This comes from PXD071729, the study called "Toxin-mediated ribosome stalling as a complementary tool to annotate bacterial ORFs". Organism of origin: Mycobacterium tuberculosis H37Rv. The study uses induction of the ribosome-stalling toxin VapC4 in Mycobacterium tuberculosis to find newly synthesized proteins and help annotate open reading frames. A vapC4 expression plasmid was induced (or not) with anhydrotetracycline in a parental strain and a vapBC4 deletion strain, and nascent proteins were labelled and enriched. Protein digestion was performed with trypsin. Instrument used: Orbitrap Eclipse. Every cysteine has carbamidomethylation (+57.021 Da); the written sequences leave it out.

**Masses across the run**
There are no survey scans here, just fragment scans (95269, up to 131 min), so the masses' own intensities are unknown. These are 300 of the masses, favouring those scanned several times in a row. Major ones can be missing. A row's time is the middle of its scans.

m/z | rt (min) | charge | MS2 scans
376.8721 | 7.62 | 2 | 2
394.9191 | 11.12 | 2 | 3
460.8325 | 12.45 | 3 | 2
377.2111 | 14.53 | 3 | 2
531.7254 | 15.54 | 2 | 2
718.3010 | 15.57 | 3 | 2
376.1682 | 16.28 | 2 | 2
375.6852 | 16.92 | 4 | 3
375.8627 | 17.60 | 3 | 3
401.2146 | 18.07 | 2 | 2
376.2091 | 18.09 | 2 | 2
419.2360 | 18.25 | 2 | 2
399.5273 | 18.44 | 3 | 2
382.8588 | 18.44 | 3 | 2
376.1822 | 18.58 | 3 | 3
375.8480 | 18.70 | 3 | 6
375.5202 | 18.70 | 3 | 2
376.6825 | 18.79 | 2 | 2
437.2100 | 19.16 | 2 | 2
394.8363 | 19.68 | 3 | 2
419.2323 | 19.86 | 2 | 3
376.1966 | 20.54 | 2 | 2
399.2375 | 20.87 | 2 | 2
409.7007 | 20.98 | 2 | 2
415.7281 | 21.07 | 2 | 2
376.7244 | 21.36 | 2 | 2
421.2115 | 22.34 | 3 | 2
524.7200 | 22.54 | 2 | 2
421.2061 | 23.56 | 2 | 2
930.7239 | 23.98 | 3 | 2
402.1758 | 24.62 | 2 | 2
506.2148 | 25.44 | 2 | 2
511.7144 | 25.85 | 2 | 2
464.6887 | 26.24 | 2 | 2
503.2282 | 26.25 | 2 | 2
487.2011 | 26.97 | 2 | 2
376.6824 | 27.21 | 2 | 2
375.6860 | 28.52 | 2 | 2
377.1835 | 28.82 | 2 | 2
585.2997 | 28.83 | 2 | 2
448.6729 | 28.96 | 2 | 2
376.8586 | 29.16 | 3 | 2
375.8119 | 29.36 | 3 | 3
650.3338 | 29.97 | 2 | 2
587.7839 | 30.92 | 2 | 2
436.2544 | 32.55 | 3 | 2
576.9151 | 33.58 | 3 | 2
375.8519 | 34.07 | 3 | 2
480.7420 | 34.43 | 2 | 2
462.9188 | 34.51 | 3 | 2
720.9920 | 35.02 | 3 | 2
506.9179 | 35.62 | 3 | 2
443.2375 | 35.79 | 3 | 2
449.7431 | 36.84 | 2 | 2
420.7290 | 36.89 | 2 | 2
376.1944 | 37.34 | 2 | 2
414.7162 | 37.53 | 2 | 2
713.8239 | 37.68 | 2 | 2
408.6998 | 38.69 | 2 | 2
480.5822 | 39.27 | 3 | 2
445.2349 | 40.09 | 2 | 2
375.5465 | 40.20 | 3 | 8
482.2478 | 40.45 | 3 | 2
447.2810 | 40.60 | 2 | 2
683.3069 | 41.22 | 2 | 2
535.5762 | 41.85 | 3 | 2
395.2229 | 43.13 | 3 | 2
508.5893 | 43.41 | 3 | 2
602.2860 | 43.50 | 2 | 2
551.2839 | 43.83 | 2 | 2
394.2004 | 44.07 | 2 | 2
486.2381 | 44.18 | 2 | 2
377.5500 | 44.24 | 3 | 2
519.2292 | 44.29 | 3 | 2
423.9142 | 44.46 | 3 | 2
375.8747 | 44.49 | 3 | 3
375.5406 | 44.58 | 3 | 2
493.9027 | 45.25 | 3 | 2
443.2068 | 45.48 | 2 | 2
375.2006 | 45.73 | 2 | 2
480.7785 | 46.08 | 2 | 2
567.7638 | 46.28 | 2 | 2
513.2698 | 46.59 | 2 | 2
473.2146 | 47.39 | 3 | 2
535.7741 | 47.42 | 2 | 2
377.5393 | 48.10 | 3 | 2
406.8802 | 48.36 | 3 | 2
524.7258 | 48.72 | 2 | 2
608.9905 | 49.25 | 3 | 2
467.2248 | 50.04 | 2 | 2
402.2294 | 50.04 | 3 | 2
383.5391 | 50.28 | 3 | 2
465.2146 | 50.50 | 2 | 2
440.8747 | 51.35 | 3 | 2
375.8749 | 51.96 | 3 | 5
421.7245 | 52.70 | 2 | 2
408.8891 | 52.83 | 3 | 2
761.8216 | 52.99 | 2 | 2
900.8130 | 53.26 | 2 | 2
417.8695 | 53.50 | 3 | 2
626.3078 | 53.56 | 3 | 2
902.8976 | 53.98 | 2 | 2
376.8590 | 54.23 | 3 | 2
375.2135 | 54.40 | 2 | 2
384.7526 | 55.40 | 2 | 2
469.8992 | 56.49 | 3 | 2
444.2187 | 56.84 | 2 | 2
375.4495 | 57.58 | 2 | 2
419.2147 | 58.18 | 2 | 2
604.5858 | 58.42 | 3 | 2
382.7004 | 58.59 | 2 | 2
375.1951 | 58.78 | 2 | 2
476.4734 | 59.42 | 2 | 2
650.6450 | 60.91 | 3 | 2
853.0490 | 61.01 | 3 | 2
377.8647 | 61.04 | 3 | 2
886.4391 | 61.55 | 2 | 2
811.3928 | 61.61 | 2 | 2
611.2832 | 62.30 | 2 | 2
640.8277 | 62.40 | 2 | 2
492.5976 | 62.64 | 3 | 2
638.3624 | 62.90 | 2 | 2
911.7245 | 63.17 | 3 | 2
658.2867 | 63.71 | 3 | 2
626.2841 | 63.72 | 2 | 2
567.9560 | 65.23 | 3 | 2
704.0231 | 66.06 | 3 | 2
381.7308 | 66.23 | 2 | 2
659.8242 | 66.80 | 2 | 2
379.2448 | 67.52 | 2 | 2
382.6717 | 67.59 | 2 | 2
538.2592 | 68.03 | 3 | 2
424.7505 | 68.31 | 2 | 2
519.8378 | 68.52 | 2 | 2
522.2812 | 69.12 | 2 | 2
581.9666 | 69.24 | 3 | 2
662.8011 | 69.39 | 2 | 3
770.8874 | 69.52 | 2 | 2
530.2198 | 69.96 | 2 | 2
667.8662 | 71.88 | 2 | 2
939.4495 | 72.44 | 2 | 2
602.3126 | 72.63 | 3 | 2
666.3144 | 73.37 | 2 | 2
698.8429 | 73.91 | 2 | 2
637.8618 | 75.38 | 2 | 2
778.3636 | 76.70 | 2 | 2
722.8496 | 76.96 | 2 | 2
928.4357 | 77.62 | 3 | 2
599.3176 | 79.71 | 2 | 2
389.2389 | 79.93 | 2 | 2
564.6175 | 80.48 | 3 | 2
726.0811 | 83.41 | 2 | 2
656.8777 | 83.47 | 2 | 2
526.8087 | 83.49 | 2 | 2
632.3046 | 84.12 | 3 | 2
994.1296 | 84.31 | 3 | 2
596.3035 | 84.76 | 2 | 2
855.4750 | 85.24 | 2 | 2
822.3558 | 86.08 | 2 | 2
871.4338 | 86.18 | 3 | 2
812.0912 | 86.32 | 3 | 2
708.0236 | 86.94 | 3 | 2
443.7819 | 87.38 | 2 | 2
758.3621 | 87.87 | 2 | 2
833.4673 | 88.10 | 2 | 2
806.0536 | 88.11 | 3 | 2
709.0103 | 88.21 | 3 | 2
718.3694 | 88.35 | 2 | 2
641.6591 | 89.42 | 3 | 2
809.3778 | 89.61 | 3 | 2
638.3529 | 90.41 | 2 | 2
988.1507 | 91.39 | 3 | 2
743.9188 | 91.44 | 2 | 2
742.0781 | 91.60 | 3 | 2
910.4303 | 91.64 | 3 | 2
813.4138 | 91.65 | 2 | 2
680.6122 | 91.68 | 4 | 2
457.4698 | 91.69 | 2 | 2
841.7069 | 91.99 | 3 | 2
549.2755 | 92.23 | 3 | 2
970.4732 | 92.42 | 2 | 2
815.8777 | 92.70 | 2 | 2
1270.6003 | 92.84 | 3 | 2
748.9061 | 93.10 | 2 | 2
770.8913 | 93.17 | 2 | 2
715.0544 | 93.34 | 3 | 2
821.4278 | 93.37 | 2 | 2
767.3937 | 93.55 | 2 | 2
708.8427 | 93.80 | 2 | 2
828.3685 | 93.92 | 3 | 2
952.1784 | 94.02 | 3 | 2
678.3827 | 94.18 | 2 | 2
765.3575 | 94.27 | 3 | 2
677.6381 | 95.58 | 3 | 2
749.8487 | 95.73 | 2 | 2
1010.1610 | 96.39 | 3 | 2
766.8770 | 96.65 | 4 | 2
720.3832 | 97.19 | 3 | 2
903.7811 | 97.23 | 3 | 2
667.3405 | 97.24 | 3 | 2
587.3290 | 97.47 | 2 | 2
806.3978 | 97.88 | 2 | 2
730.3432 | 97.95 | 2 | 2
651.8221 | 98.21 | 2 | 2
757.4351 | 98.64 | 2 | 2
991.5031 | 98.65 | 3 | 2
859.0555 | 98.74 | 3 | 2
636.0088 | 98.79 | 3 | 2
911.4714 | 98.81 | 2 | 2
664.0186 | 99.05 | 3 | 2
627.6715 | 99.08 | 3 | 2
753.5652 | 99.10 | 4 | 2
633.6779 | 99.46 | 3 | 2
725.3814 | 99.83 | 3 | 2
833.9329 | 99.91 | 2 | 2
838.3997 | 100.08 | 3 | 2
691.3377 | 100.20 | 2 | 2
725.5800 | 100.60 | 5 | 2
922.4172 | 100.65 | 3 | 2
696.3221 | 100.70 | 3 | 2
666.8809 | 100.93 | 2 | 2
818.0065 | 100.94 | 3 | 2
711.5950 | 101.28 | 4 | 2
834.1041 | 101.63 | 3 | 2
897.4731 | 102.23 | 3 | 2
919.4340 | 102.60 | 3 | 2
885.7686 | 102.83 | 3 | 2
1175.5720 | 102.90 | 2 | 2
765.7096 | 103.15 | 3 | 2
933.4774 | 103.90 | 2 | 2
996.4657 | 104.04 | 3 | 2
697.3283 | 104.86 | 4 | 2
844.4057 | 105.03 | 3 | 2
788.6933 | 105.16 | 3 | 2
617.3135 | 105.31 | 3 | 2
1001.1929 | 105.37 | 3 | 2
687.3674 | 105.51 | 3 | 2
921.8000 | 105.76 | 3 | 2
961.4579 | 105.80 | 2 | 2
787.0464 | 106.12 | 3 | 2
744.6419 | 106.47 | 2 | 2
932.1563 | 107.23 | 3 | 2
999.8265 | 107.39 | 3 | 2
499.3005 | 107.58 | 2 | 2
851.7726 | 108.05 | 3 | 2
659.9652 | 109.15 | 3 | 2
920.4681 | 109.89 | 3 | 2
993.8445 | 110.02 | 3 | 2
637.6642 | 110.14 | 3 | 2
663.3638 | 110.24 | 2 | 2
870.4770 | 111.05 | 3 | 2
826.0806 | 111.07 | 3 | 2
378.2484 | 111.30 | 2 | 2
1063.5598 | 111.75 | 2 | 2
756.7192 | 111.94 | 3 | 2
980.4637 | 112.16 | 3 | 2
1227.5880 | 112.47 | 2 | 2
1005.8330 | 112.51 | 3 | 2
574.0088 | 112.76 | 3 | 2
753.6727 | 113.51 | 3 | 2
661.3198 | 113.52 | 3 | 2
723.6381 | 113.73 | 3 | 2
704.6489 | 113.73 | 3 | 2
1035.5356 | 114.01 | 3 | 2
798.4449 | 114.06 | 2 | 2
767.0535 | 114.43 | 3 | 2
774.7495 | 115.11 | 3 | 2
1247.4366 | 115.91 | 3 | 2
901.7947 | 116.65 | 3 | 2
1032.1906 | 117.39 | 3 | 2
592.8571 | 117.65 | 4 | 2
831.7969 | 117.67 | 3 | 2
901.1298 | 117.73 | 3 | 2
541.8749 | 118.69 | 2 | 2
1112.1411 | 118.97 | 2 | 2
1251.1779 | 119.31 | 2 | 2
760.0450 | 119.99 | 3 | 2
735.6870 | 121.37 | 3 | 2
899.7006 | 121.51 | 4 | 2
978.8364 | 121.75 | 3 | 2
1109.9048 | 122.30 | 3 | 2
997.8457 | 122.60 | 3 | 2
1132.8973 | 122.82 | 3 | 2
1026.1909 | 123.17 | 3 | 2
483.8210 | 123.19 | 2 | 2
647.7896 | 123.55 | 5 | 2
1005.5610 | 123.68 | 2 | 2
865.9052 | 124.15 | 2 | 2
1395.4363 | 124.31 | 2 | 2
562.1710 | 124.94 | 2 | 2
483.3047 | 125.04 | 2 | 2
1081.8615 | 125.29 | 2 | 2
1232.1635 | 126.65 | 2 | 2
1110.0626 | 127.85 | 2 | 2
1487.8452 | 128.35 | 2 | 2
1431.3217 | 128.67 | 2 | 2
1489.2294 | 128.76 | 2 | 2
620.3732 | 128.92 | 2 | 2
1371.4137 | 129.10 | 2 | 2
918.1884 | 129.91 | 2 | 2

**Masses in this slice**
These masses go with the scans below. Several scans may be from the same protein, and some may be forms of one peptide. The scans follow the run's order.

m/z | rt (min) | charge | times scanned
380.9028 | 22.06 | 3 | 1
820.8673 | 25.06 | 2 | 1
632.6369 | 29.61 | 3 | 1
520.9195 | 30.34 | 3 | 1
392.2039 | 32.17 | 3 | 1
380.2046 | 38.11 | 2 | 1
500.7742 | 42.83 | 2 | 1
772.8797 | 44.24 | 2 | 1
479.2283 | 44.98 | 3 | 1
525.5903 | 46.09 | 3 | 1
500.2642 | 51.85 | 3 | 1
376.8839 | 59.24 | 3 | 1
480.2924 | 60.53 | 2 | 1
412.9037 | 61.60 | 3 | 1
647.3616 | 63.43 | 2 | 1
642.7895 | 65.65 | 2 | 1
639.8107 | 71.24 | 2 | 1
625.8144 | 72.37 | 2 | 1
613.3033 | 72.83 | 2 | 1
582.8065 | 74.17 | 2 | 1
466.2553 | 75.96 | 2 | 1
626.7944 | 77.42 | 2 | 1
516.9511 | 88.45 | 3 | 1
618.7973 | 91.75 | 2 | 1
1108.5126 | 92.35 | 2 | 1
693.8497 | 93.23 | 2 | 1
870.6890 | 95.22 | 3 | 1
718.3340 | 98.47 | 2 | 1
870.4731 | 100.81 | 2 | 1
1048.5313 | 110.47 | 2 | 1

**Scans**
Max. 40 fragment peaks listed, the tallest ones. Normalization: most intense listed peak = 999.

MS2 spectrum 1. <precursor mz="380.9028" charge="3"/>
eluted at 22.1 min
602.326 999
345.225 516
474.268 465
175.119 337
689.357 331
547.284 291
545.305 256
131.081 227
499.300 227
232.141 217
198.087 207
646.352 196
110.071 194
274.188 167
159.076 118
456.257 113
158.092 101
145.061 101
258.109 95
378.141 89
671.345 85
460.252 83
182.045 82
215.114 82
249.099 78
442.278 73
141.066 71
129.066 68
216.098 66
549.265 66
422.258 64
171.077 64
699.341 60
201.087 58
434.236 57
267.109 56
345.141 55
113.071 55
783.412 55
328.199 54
Assignments: none
First choice: unassigned

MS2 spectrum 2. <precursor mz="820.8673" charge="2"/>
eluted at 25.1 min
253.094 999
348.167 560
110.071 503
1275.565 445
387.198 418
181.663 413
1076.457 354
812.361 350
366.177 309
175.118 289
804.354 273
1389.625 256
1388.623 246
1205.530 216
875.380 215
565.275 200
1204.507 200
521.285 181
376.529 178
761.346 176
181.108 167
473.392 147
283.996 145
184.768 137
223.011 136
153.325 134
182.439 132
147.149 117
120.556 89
Assignments: 175.118 y1, 387.198 y3, 761.346 y7, 875.380 y8, 1076.457 y10, 1204.507 y11, 1275.565 y12, 1388.623 y13, 253.094 b2, 366.177 b3, 565.275 b5, 348.167 b3-H2O, 812.361 parent-NH3^2+, 110.071 H immonium, 1389.625 y13 13C
First choice: HDLAQNSNSASEPDR, 0.99
Source protein: Pyruvate dehydrogenase E1 component (aceE, P9WIS9)

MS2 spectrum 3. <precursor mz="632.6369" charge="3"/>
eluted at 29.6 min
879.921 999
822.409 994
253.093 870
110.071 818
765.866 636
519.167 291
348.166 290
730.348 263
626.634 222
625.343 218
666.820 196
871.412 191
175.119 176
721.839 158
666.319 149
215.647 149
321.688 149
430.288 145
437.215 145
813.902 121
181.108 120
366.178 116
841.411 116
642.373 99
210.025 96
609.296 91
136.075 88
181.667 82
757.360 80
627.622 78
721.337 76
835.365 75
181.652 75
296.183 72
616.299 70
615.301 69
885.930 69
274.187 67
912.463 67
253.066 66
Compared with scan 2, this peptide measures about 255.17 Da heavier. Shared peaks include that scan's b2, b3 and y1. Moved by the same mass: that scan's y3 to 642.373 (y5 here).
Assignments: 175.119 y1, 274.187 y2, 430.288 y3, 215.647 y3^2+, 642.373 y5, 321.688 y5^2+, 609.296 y11^2+, 666.319 y12^2+, 730.348 y13^2+, 765.866 y14^2+, 822.409 y15^2+, 879.921 y16^2+, 253.093 b2, 366.178 b3, 437.215 b4, 625.343 y5-NH3, 841.411 y7-NH3, 721.337 y13-H2O^2+, 721.839 y13-NH3^2+, 757.360 y14-NH3^2+, 813.902 y15-NH3^2+, 871.412 y16-NH3^2+, 348.166 b3-H2O, 626.634 parent-H2O^3+, 110.071 H immonium, 666.820 y12^2+ 13C
First choice: HDLAQNSNSASEPDRVR, 0.99
Source protein: Pyruvate dehydrogenase E1 component (aceE, P9WIS9)

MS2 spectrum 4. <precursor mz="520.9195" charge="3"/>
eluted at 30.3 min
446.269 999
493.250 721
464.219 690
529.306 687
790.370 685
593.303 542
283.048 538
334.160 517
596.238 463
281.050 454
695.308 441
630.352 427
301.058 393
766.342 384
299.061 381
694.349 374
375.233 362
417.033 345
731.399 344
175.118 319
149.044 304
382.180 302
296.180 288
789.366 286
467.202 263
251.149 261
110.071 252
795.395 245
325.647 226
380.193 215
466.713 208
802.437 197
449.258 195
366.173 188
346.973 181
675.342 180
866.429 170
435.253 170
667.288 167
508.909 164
Assignments: 175.118 y1, 375.233 y3, 446.269 y4, 593.303 y5, 694.349 y6, 795.395 y7, 866.429 y8, 467.202 b5, 596.238 b6, 695.308 b7, 766.342 b8, 529.306 y5-CH4SO, 630.352 y6-CH4SO, 731.399 y7-CH4SO, 802.437 y8-CH4SO, 110.071 H immonium
First choice: GSGHQEVATTM[Oxidation]ATVR, 0.99
Source protein: Pyruvate dehydrogenase E1 component (aceE, P9WIS9)

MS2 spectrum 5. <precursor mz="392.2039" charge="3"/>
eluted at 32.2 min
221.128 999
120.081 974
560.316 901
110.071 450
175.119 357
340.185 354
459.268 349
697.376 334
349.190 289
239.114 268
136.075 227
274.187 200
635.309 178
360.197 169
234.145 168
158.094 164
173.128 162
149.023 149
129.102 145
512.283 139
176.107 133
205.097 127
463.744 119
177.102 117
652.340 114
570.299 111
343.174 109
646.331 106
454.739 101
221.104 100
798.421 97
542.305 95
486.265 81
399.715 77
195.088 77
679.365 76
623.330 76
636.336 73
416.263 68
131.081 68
Assignments: 175.119 y1, 360.197 y3, 459.268 y4, 560.316 y5, 697.376 y6, 349.190 y6^2+, 798.421 y7, 399.715 y7^2+, 463.744 y9^2+, 158.094 y1-NH3, 343.174 y3-NH3, 542.305 y5-H2O, 679.365 y6-H2O, 340.185 y6-H2O^2+, 454.739 y9-H2O^2+, 221.128 a2, 177.102 int. FG-CO, 205.097 int. FG, 221.104 int. TH-H2O, 239.114 int. TH, 110.071 H immonium, 120.081 F immonium
First choice: TFGATHTVNAR, 0.99
Source protein: S-nitrosomycothiol reductase MscR (mscR, O53533)

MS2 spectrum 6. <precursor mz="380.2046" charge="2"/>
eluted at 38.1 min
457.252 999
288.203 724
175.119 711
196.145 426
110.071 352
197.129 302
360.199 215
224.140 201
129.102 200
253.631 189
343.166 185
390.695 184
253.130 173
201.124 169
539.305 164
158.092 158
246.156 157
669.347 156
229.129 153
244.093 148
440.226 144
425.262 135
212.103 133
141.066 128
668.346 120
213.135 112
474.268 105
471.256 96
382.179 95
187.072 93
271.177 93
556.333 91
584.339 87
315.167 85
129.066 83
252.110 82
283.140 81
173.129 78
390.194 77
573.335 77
Assignments: 175.119 y1, 288.203 y2, 474.268 y4, 573.335 y5, 187.072 b2, 158.092 y1-NH3, 271.177 y2-NH3
First choice: ADVADLR, 0.95
Source protein: glycine oxidase (thiO, P96261)

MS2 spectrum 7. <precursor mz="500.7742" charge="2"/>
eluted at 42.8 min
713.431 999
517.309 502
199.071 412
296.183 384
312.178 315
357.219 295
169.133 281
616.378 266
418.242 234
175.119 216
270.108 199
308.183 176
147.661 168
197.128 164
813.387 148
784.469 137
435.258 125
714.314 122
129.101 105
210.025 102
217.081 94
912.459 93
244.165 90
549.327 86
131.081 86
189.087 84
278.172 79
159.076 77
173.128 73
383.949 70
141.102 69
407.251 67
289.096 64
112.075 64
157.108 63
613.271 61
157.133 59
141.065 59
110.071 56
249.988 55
Assignments: 175.119 y1, 418.242 y4, 517.309 y5, 616.378 y6, 713.431 y7, 357.219 y7^2+, 784.469 y8, 217.081 b2, 157.108 y1-H2O, 199.071 b2-H2O, 270.108 b3-H2O, 189.087 a2, 169.133 int. PV-CO, 197.128 int. PV
First choice: DTAPVVSGVR, 0.99
Source protein: glycine oxidase (thiO, P96261)

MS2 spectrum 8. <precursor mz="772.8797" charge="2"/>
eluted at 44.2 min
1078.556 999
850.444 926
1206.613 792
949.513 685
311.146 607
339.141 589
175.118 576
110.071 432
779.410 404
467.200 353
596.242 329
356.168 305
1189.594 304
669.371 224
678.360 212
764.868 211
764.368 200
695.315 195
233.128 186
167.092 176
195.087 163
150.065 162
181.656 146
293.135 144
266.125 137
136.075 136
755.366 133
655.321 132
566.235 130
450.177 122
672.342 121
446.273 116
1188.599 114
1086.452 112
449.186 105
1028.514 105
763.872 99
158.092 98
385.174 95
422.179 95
Compared with scan 4, this peptide measures about 15.99 Da lighter. Recurring here: scan 4's b5, b6, b7, y1 and y4. Shifted by that mass: that scan's y6 to 678.360, y7 to 779.410, y8 to 850.444.
Assignments: 175.118 y1, 446.273 y4, 678.360 y6, 779.410 y7, 850.444 y8, 949.513 y9, 1078.556 y10, 1206.613 y11, 672.342 y12^2+, 339.141 b4, 467.200 b5, 596.242 b6, 695.315 b7, 158.092 y1-NH3, 1188.599 y11-H2O, 1189.594 y11-NH3, 449.186 b5-H2O, 450.177 b5-NH3, 311.146 a4, 763.872 parent-H2O^2+, 764.368 parent-NH3^2+, 167.092 int. GH-CO, 195.087 int. GH, 266.125 int. HQ, 110.071 H immonium, 764.868 parent-NH3^2+ 13C
First choice: GSGHQEVATTMATVR, 0.99
Source protein: Pyruvate dehydrogenase E1 component (aceE, P9WIS9)

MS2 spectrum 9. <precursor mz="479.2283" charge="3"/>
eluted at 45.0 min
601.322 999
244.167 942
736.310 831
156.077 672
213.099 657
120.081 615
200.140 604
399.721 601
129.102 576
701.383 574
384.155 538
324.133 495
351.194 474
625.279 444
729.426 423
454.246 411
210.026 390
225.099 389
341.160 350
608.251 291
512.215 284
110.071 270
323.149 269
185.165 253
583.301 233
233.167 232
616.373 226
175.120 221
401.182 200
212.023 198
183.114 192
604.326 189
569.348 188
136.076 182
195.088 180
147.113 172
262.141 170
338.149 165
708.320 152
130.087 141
Assignments: 156.077 y1, 213.099 y2, 341.160 y3, 454.246 y4, 601.322 y5, 225.099 b2, 608.251 b7, 736.310 b8, 195.088 y2-H2O, 323.149 y3-H2O, 324.133 y3-NH3, 384.155 int. PGGGD, 512.215 int. PGGGDQ, 110.071 H immonium, 120.081 F immonium
First choice: SHPGGGDQVFIQGH, 0.99
Source protein: Pyruvate dehydrogenase E1 component (aceE, P9WIS9)

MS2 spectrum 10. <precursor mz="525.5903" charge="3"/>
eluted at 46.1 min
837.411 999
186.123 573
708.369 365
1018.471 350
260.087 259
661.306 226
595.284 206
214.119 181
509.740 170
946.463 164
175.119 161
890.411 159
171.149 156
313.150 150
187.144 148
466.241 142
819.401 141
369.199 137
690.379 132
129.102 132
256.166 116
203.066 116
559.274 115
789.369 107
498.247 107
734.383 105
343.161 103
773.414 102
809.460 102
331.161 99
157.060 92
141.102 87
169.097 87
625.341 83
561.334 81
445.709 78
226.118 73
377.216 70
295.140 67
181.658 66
Assignments: 175.119 y1, 369.199 y3, 498.247 y4, 661.306 y5, 331.161 y5^2+, 789.369 y6, 890.411 y7, 445.709 y7^2+, 1018.471 y9, 509.740 y9^2+, 559.274 y10^2+, 203.066 b2, 260.087 b3, 256.166 int. GVV
First choice: SDGVVVGATQYEHGR, 0.99
Source protein: glycine oxidase (thiO, P96261)

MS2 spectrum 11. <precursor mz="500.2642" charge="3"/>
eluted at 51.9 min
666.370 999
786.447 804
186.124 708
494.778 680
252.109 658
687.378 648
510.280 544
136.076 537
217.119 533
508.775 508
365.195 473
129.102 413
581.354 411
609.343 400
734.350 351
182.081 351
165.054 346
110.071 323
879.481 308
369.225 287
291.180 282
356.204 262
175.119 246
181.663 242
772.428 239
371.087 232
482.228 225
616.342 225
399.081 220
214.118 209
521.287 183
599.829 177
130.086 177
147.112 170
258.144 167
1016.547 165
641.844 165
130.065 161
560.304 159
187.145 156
Assignments: 182.081 y1, 734.350 y7, 356.204 b3, 510.280 b5, 609.343 b6, 666.370 b7, 879.481 b10, 1016.547 b11, 508.775 b11^2+, 599.829 b13-H2O^2+, 581.354 a6, 214.118 int. GVG, 252.109 int. GGH, 365.195 int. GGHI, 110.071 H immonium, 136.076 Y immonium
First choice: AQRPGVGVGGHISTY, 0.99
Source protein: Pyruvate dehydrogenase E1 component (aceE, P9WIS9)

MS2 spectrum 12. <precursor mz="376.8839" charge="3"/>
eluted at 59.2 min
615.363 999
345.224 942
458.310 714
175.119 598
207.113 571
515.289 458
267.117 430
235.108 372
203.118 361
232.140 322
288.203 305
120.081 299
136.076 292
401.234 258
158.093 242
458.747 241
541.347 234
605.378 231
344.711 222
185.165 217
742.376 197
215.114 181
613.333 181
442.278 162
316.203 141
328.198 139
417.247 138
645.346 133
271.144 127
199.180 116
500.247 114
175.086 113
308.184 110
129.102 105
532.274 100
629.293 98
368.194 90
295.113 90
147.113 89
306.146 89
Assignments: 175.119 y1, 288.203 y2, 417.247 y3, 532.274 y4, 401.234 y6^2+, 458.747 y7^2+, 515.289 y8^2+, 158.093 y1-NH3, 185.165 a2, 500.247 int. DRID
First choice: VLDRIDELR, 0.99
Source protein: Nucleoid-associated protein EspR (espR, P9WJB7)

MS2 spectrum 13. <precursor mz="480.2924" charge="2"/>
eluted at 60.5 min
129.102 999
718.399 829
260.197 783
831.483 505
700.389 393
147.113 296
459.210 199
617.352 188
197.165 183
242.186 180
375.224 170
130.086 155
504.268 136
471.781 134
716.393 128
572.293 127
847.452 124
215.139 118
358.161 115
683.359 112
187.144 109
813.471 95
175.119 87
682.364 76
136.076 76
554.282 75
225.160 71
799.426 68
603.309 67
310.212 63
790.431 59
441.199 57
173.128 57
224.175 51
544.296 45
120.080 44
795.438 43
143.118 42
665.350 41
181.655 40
Assignments: 147.113 y1, 260.197 y2, 375.224 y3, 504.268 y4, 617.352 y5, 718.399 y6, 831.483 y7, 242.186 b2, 700.389 b6, 813.471 b7, 129.102 y1-H2O, 130.086 y1-NH3, 224.175 b2-H2O, 225.160 b2-NH3, 683.359 b6-NH3, 471.781 parent-NH3^2+, 187.144 int. LT-CO, 215.139 int. LT, 358.161 int. LED, 459.210 int. TLED
First choice: KLTLEDLK, 0.99
Source protein: Pyruvate dehydrogenase E1 component (aceE, P9WIS9)

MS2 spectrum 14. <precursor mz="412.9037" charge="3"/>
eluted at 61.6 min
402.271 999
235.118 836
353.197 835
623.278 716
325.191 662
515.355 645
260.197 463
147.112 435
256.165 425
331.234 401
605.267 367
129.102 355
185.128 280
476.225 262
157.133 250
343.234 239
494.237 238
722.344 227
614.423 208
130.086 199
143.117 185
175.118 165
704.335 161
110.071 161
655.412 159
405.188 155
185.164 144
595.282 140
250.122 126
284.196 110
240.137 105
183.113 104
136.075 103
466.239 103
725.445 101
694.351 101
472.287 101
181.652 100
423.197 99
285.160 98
Assignments: 147.112 y1, 260.197 y2, 331.234 y3, 402.271 y4, 515.355 y5, 614.423 y6, 235.118 b2, 423.197 b4, 494.237 b5, 623.278 b6, 722.344 b7, 129.102 y1-H2O, 130.086 y1-NH3, 405.188 b4-H2O, 476.225 b5-H2O, 605.267 b6-H2O, 704.335 b7-H2O, 466.239 a5, 595.282 a6, 694.351 a7, 157.133 int. IA-CO, 185.128 int. IA, 256.165 int. IAA, 284.196 int. VIA, 110.071 H immonium
First choice: PHTSAEVIAALK, 0.98
Source protein: Nucleoid-associated protein EspR (espR, P9WJB7)

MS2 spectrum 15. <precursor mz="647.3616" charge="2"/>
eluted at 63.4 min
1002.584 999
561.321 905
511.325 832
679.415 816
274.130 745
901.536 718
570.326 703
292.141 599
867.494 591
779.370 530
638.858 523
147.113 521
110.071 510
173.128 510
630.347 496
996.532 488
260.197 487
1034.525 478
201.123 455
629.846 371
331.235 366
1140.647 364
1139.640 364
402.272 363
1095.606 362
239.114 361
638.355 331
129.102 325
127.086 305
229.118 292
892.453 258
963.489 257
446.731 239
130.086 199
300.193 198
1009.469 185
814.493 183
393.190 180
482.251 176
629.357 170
Against scan 14, the neutral mass is about 57.02 Da heavier. Recurring here: scan 14's y1, y2, y3 and y4. Moved by the same mass: scan 14's b2 to 292.141 (b3 here), b7 to 779.370 (b8 here).
Assignments: 147.113 y1, 260.197 y2, 331.235 y3, 402.272 y4, 901.536 y9, 1002.584 y10, 1139.640 y11, 570.326 y11^2+, 292.141 b3, 393.190 b4, 779.370 b8, 892.453 b9, 446.731 b9^2+, 963.489 b10, 482.251 b10^2+, 1034.525 b11, 129.102 y1-H2O, 130.086 y1-NH3, 561.321 y11-H2O^2+, 274.130 b3-H2O, 127.086 a2, 638.355 parent-H2O^2+, 201.123 int. EV-CO, 229.118 int. EV, 239.114 int. HT, 110.071 H immonium, 1140.647 y11 13C
First choice: GPHTSAEVIAALK, 0.99
Source protein: Nucleoid-associated protein EspR (espR, P9WJB7)

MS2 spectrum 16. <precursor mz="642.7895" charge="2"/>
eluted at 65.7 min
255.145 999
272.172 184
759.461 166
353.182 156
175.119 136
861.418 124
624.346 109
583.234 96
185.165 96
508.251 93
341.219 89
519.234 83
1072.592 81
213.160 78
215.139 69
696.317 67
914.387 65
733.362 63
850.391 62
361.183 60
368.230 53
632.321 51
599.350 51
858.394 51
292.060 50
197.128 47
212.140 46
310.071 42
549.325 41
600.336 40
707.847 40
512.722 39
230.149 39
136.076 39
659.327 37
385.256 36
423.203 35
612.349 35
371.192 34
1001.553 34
Assignments: 175.119 y1, 423.203 y3, 583.234 y4, 696.317 y5, 914.387 y6, 371.192 b3, 519.234 y4-CH4SO, 632.321 y5-CH4SO, 850.391 y6-CH4SO, 512.722 y7-H2O^2+, 353.182 b3-H2O, 215.139 a2
First choice: ELQW[Dioxidation]LCTM[Oxidation]R, 0.90
Source protein: Nucleoid-associated protein EspR (espR, P9WJB7)

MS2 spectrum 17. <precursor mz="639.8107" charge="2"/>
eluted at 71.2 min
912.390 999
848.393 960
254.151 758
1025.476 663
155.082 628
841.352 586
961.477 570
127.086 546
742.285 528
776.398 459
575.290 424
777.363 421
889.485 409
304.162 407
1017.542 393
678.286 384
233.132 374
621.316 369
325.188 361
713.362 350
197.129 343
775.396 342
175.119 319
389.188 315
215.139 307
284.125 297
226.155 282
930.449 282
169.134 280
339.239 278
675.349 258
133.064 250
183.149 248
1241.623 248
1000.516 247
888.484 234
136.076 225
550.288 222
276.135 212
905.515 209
Assignments: 175.119 y1, 742.285 y5, 841.352 y6, 912.390 y7, 1025.476 y8, 155.082 b2, 254.151 b3, 678.286 y5-CH4SO, 848.393 y7-CH4SO, 961.477 y8-CH4SO, 127.086 a2, 226.155 a3
First choice: GPVIAVSDW[Dioxidation]M[Oxidation]R, 0.85; alternatively none of these, 0.15
Source protein: Pyruvate dehydrogenase E1 component (aceE, P9WIS9)

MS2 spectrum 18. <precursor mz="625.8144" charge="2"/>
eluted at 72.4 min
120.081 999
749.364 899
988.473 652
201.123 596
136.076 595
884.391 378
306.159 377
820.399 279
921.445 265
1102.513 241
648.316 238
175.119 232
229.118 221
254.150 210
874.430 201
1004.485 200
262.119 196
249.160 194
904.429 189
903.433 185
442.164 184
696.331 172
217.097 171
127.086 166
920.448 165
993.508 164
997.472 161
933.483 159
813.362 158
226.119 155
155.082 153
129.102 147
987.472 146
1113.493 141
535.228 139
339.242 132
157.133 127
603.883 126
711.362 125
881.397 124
Assignments: 175.119 y1, 813.362 y6, 884.391 y7, 997.472 y8, 155.082 b2, 254.150 b3, 820.399 y7-CH4SO, 933.483 y8-CH4SO, 127.086 a2
First choice: GPVIAVSDW[Trp->Kynurenin]M[Oxidation]R, 0.35; alternatively none of these, 0.65
Source protein: Pyruvate dehydrogenase E1 component (aceE, P9WIS9), if the peptide is right

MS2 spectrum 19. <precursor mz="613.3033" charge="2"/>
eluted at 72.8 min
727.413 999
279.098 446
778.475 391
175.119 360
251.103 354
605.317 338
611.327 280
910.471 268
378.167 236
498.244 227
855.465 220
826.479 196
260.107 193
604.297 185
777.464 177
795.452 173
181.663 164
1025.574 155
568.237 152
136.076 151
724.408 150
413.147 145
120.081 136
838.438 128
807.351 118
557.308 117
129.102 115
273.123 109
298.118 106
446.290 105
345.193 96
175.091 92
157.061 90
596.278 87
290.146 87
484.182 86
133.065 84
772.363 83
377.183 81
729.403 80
Assignments: 175.119 y1, 290.146 y2, 498.244 y4, 611.327 y5, 724.408 y6, 795.452 y7, 910.471 y8, 273.123 y2-NH3, 298.118 b2-H2O, 413.147 b3-H2O, 484.182 b4-H2O, 604.297 parent-H2O^2+
First choice: EWDALLHADR, 0.99
Source protein: Pyruvate dehydrogenase E1 component (aceE, P9WIS9)

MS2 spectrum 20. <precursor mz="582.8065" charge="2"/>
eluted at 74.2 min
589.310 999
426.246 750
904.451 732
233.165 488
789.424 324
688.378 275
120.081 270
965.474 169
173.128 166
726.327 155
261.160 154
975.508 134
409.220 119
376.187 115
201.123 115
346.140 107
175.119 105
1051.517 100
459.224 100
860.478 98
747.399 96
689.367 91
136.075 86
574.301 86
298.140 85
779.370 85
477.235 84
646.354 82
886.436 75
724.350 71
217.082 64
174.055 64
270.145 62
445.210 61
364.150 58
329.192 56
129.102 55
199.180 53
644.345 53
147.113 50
Assignments: 175.119 y1, 329.192 y3, 426.246 y4, 589.310 y5, 688.378 y6, 789.424 y7, 904.451 y8, 1051.517 y9, 261.160 b2, 376.187 b3, 477.235 b4, 409.220 y4-NH3, 886.436 y8-H2O, 459.224 b4-H2O, 233.165 a2, 173.128 int. TV-CO, 201.123 int. TV, 217.082 int. DT, 346.140 int. FDT-H2O, 364.150 int. FDT, 120.081 F immonium, 136.075 Y immonium
First choice: LFDTVYPPGR, 0.99
Source protein: Nucleoid-associated protein EspR (espR, P9WJB7)

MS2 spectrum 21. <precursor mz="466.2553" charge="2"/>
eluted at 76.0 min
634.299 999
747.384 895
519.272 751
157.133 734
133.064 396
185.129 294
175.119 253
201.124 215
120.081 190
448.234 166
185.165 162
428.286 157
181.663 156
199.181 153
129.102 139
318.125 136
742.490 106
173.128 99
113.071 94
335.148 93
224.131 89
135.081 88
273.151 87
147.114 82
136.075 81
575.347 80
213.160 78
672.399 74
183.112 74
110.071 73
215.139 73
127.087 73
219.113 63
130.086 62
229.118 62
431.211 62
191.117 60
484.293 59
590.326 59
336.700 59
Assignments: 175.119 y1, 335.148 y2, 448.234 y3, 519.272 y4, 634.299 y5, 747.384 y6, 185.129 b2, 318.125 y2-NH3, 431.211 y3-NH3, 157.133 a2, 201.124 int. LD-CO, 229.118 int. LD
First choice: ALLDALCR, 0.99
Source protein: glycine oxidase (thiO, P96261)

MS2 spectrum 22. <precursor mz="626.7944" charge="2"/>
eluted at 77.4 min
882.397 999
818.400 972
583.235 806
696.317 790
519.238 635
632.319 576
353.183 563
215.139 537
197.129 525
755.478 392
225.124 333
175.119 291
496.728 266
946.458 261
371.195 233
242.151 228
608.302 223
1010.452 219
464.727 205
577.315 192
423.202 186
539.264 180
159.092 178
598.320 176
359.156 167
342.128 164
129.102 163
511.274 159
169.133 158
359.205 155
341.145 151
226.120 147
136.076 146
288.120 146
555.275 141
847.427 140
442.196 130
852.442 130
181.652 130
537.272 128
Against scan 16, this peptide measures about 31.99 Da lighter. Recurring here: that scan's b3, y1, y3, y4 and y5. Moved by the same mass: that scan's y6 to 882.397.
Assignments: 175.119 y1, 423.202 y3, 583.235 y4, 696.317 y5, 882.397 y6, 1010.452 y7, 371.195 b3, 359.205 y3-CH4SO, 519.238 y4-CH4SO, 632.319 y5-CH4SO, 818.400 y6-CH4SO, 946.458 y7-CH4SO, 496.728 y7-H2O^2+, 225.124 b2-H2O, 353.183 b3-H2O, 539.264 b4-H2O, 215.139 a2, 242.151 int. LQ, 159.092 W immonium
First choice: ELQWLCTM[Oxidation]R, 0.99
Source protein: Nucleoid-associated protein EspR (espR, P9WJB7)

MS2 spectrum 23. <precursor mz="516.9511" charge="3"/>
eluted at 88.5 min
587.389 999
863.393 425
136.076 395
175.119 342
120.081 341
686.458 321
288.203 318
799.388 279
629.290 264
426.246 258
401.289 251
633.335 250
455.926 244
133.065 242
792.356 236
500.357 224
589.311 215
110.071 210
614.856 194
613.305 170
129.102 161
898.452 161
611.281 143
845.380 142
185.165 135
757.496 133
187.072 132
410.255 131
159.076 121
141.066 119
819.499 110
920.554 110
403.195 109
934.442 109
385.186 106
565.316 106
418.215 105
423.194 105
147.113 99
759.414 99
Assignments: 175.119 y1, 426.246 y4, 589.311 y5, 759.414 b6, 120.081 F immonium, 136.076 Y immonium
First choice: LNRLFDTVYPPGR selected as M+1, 0.80; alternatively none of these, 0.20
Source protein: Nucleoid-associated protein EspR (espR, P9WJB7), if the peptide is right

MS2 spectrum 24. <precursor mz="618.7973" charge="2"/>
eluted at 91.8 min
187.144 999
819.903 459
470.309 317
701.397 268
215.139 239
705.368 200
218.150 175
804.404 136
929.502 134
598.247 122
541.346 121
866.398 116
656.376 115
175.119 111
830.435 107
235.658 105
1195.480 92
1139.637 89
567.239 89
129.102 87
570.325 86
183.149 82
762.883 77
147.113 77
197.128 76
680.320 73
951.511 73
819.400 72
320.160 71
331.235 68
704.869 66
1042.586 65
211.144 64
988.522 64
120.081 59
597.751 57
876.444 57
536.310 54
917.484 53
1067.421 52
Compared with scan 22, the neutral mass is about 15.99 Da lighter. Recurring here: that scan's y1. Moved by the same mass: that scan's y4 to 567.239, y5 to 680.320, y6 to 866.398.
Assignments: 175.119 y1, 567.239 y4, 680.320 y5, 866.398 y6, 215.139 a2
First choice: ELQWLCTMR, 0.90
Source protein: Nucleoid-associated protein EspR (espR, P9WJB7)

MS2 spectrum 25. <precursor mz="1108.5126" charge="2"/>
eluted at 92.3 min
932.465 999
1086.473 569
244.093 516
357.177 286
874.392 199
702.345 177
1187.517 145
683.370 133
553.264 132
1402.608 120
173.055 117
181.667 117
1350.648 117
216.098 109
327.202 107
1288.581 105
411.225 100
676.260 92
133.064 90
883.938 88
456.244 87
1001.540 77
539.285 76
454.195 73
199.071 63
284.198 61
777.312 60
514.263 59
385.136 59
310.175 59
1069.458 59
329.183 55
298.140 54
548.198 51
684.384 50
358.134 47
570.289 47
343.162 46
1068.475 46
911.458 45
Assignments: 310.175 y2, 411.225 y3, 539.285 y4, 702.345 y5, 874.392 y7, 1086.473 y9, 1187.517 y10, 1288.581 y11, 1402.608 y12, 173.055 b2, 244.093 b3, 357.177 b4, 456.244 b5, 570.289 b6, 683.370 b7, 1068.475 y9-H2O, 1069.458 y9-NH3, 553.264 b6-NH3, 216.098 a3, 329.183 a4, 284.198 int. ALV, 327.202 int. LVN, 385.136 int. PDGD, 548.198 int. PDGDY, 676.260 int. PDGDYQ
First choice: DGALVNLMNTTPDGDYQTYK, 0.99
Source protein: Pyruvate dehydrogenase E1 component (aceE, P9WIS9)

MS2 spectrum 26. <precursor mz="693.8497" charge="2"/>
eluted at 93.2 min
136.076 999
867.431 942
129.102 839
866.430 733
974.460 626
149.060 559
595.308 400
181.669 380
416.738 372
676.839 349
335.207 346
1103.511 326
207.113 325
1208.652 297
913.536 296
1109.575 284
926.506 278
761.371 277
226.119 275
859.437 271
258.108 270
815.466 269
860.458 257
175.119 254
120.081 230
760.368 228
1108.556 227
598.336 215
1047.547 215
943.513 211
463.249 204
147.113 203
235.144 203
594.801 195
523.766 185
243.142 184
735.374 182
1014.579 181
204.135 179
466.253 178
Assignments: 147.113 y1, 760.368 y6, 859.437 y7, 974.460 y8, 1103.511 b10, 129.102 y1-H2O, 120.081 F immonium
First choice: IGLEDVEEAFHK, 0.90
Source protein: S-nitrosomycothiol reductase MscR (mscR, O53533)

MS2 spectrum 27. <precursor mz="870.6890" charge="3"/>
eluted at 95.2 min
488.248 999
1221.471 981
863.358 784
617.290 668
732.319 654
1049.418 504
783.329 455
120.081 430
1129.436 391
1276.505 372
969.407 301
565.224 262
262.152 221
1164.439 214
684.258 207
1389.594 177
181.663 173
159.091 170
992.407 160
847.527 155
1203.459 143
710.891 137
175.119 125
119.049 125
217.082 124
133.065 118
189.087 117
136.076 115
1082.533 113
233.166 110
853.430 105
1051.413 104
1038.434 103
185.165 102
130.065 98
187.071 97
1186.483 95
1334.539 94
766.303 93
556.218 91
Assignments: 175.119 y1, 262.152 y2, 488.248 y4, 617.290 y5, 732.319 y6, 863.358 y7, 992.407 y8, 1049.418 y9, 1164.439 y10, 1221.471 y11, 1334.539 y12, 217.082 b2, 684.258 b6, 783.329 b7, 969.407 b8, 1129.436 b9, 565.224 b9^2+, 1276.505 b10, 1389.594 b11, 1203.459 y11-H2O, 766.303 b7-NH3, 556.218 b9-H2O^2+, 189.087 a2, 187.071 int. GE, 120.081 F immonium, 159.091 W immonium
First choice: DTSDQHVWCFLGDGEMDEPESR, 0.99
Source protein: Pyruvate dehydrogenase E1 component (aceE, P9WIS9)

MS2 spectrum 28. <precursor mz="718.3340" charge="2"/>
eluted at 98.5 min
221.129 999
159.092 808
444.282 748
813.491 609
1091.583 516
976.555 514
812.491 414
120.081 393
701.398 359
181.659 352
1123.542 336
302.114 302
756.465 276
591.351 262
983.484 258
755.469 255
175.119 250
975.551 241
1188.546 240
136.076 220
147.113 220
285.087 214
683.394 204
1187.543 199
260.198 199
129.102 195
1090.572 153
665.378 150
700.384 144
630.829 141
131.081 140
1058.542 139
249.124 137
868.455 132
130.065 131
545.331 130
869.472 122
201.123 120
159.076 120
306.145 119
Assignments: 147.113 y1, 260.198 y2, 444.282 y4, 591.351 y5, 868.455 y7, 983.484 y8, 1187.543 y10, 249.124 b2, 306.145 b3, 129.102 y1-H2O, 1123.542 y10-CH4SO, 221.129 a2, 120.081 F immonium, 159.092 W immonium, 1188.546 y10 13C
First choice: TFGM[Oxidation]DSW[Trp->Kynurenin]FPSLK, 0.90
Source protein: Pyruvate dehydrogenase E1 component (aceE, P9WIS9)

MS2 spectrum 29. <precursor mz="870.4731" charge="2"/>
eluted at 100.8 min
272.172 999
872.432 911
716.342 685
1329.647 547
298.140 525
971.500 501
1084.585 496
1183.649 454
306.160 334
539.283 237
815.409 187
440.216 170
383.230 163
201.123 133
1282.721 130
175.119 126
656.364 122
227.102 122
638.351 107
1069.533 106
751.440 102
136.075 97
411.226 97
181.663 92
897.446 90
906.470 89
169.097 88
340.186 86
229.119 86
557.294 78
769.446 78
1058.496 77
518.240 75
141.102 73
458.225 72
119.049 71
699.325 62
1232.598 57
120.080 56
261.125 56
Assignments: 175.119 y1, 306.160 y2, 518.240 y4, 716.342 y6, 815.409 y7, 872.432 y8, 971.500 y9, 1084.585 y10, 1183.649 y11, 1282.721 y12, 229.119 b2, 458.225 b5, 557.294 b6, 656.364 b7, 769.446 b8, 440.216 b5-H2O, 539.283 b6-H2O, 638.351 b7-H2O, 751.440 b8-H2O, 201.123 a2
First choice: DLAGTVVLVGVPTPDMR, 0.99
Source protein: S-nitrosomycothiol reductase MscR (mscR, O53533)
Likely also present: APEIPYYSATLFDPR, 2+, precursor 870.44. Ions: 169.097 b2, 272.172 y2, 298.140 b3, 411.226 b4, 906.470 y8, 1069.533 y9, 1232.598 y10, 1329.647 y11

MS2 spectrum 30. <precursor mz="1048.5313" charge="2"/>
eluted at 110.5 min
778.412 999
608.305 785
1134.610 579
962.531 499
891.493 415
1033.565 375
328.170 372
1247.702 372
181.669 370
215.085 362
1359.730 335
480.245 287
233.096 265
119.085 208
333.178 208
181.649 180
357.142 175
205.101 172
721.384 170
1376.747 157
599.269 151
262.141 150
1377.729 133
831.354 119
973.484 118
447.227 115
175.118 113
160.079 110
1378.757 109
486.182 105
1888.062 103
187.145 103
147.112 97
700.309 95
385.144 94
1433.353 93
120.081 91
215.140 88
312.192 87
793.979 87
Assignments: 147.112 y1, 262.141 y2, 333.178 y3, 480.245 y4, 608.305 y6, 721.384 y7, 778.412 y8, 891.493 y9, 962.531 y10, 1033.565 y11, 1134.610 y12, 1247.702 y13, 1376.747 y14, 233.096 b2, 447.227 b4, 1359.730 y14-NH3, 215.085 b2-H2O, 328.170 b3-H2O, 831.354 b8-H2O, 205.101 a2, 187.145 int. TL-CO, 215.140 int. TL, 120.081 F immonium
First choice: MTLTDGTELTAALGIGAFADK, 0.99
Source protein: S-nitrosomycothiol reductase MscR (mscR, O53533)

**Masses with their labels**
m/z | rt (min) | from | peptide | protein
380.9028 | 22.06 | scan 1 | unassigned | -
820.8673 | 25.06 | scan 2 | HDLAQNSNSASEPDR | aceE
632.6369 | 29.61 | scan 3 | HDLAQNSNSASEPDRVR | aceE
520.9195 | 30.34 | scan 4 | GSGHQEVATTM[Oxidation]ATVR | aceE
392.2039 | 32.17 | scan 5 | TFGATHTVNAR | mscR
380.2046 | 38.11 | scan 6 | ADVADLR | thiO
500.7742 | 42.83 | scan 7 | DTAPVVSGVR | thiO
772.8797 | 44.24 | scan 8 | GSGHQEVATTMATVR | aceE
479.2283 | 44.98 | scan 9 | SHPGGGDQVFIQGH | aceE
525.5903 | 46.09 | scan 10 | SDGVVVGATQYEHGR | thiO
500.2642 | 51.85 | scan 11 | AQRPGVGVGGHISTY | aceE
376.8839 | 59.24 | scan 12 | VLDRIDELR | espR
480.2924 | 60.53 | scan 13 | KLTLEDLK | aceE
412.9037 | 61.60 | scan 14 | PHTSAEVIAALK | espR
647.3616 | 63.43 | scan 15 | GPHTSAEVIAALK | espR
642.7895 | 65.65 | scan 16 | ELQW[Dioxidation]LCTM[Oxidation]R | espR
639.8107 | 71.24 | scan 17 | GPVIAVSDW[Dioxidation]M[Oxidation]R | aceE
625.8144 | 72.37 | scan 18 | GPVIAVSDW[Trp->Kynurenin]M[Oxidation]R (only a guess) | aceE, if the peptide is right
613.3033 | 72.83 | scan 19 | EWDALLHADR | aceE
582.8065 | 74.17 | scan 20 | LFDTVYPPGR | espR
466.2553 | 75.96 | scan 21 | ALLDALCR | thiO
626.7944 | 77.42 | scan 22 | ELQWLCTM[Oxidation]R | espR
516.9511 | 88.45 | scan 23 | LNRLFDTVYPPGR selected as M+1 (uncertain) | espR, if the peptide is right
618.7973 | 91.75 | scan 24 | ELQWLCTMR | espR
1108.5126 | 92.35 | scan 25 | DGALVNLMNTTPDGDYQTYK | aceE
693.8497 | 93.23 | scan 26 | IGLEDVEEAFHK | mscR
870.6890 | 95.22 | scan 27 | DTSDQHVWCFLGDGEMDEPESR | aceE
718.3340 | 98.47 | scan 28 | TFGM[Oxidation]DSW[Trp->Kynurenin]FPSLK | aceE
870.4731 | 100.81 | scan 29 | DLAGTVVLVGVPTPDMR | mscR
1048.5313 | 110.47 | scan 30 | MTLTDGTELTAALGIGAFADK | mscR

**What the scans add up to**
- Scans 2, 3, 4, 8, 9, 11, 13, 17, 19, 25, 27 and 28: 11 peptides of Pyruvate dehydrogenase E1 component (aceE, P9WIS9). These scans cover residues 8-24, 124-138, 157-170, 248-269, 327-356, 441-448, 520-534, 559-570 and 833-843 of its 930 residues. Scan 18 may belong here too.
- Scans 5, 26, 29 and 30: 4 peptides of S-nitrosomycothiol reductase MscR (mscR, O53533). These scans cover residues 117-137, 222-232, 270-286 and 337-348 of its 361 residues.
- Scans 6, 7, 10 and 21: 4 peptides of glycine oxidase (thiO, P96261). These scans cover residues 102-108, 154-161 and 241-265 of its 340 residues.
- Scans 12, 14, 15, 16, 20, 22 and 24: 5 peptides of Nucleoid-associated protein EspR (espR, P9WJB7). These scans cover residues 12-34, 87-95 and 117-125 of its 132 residues. Scan 23 may belong here too.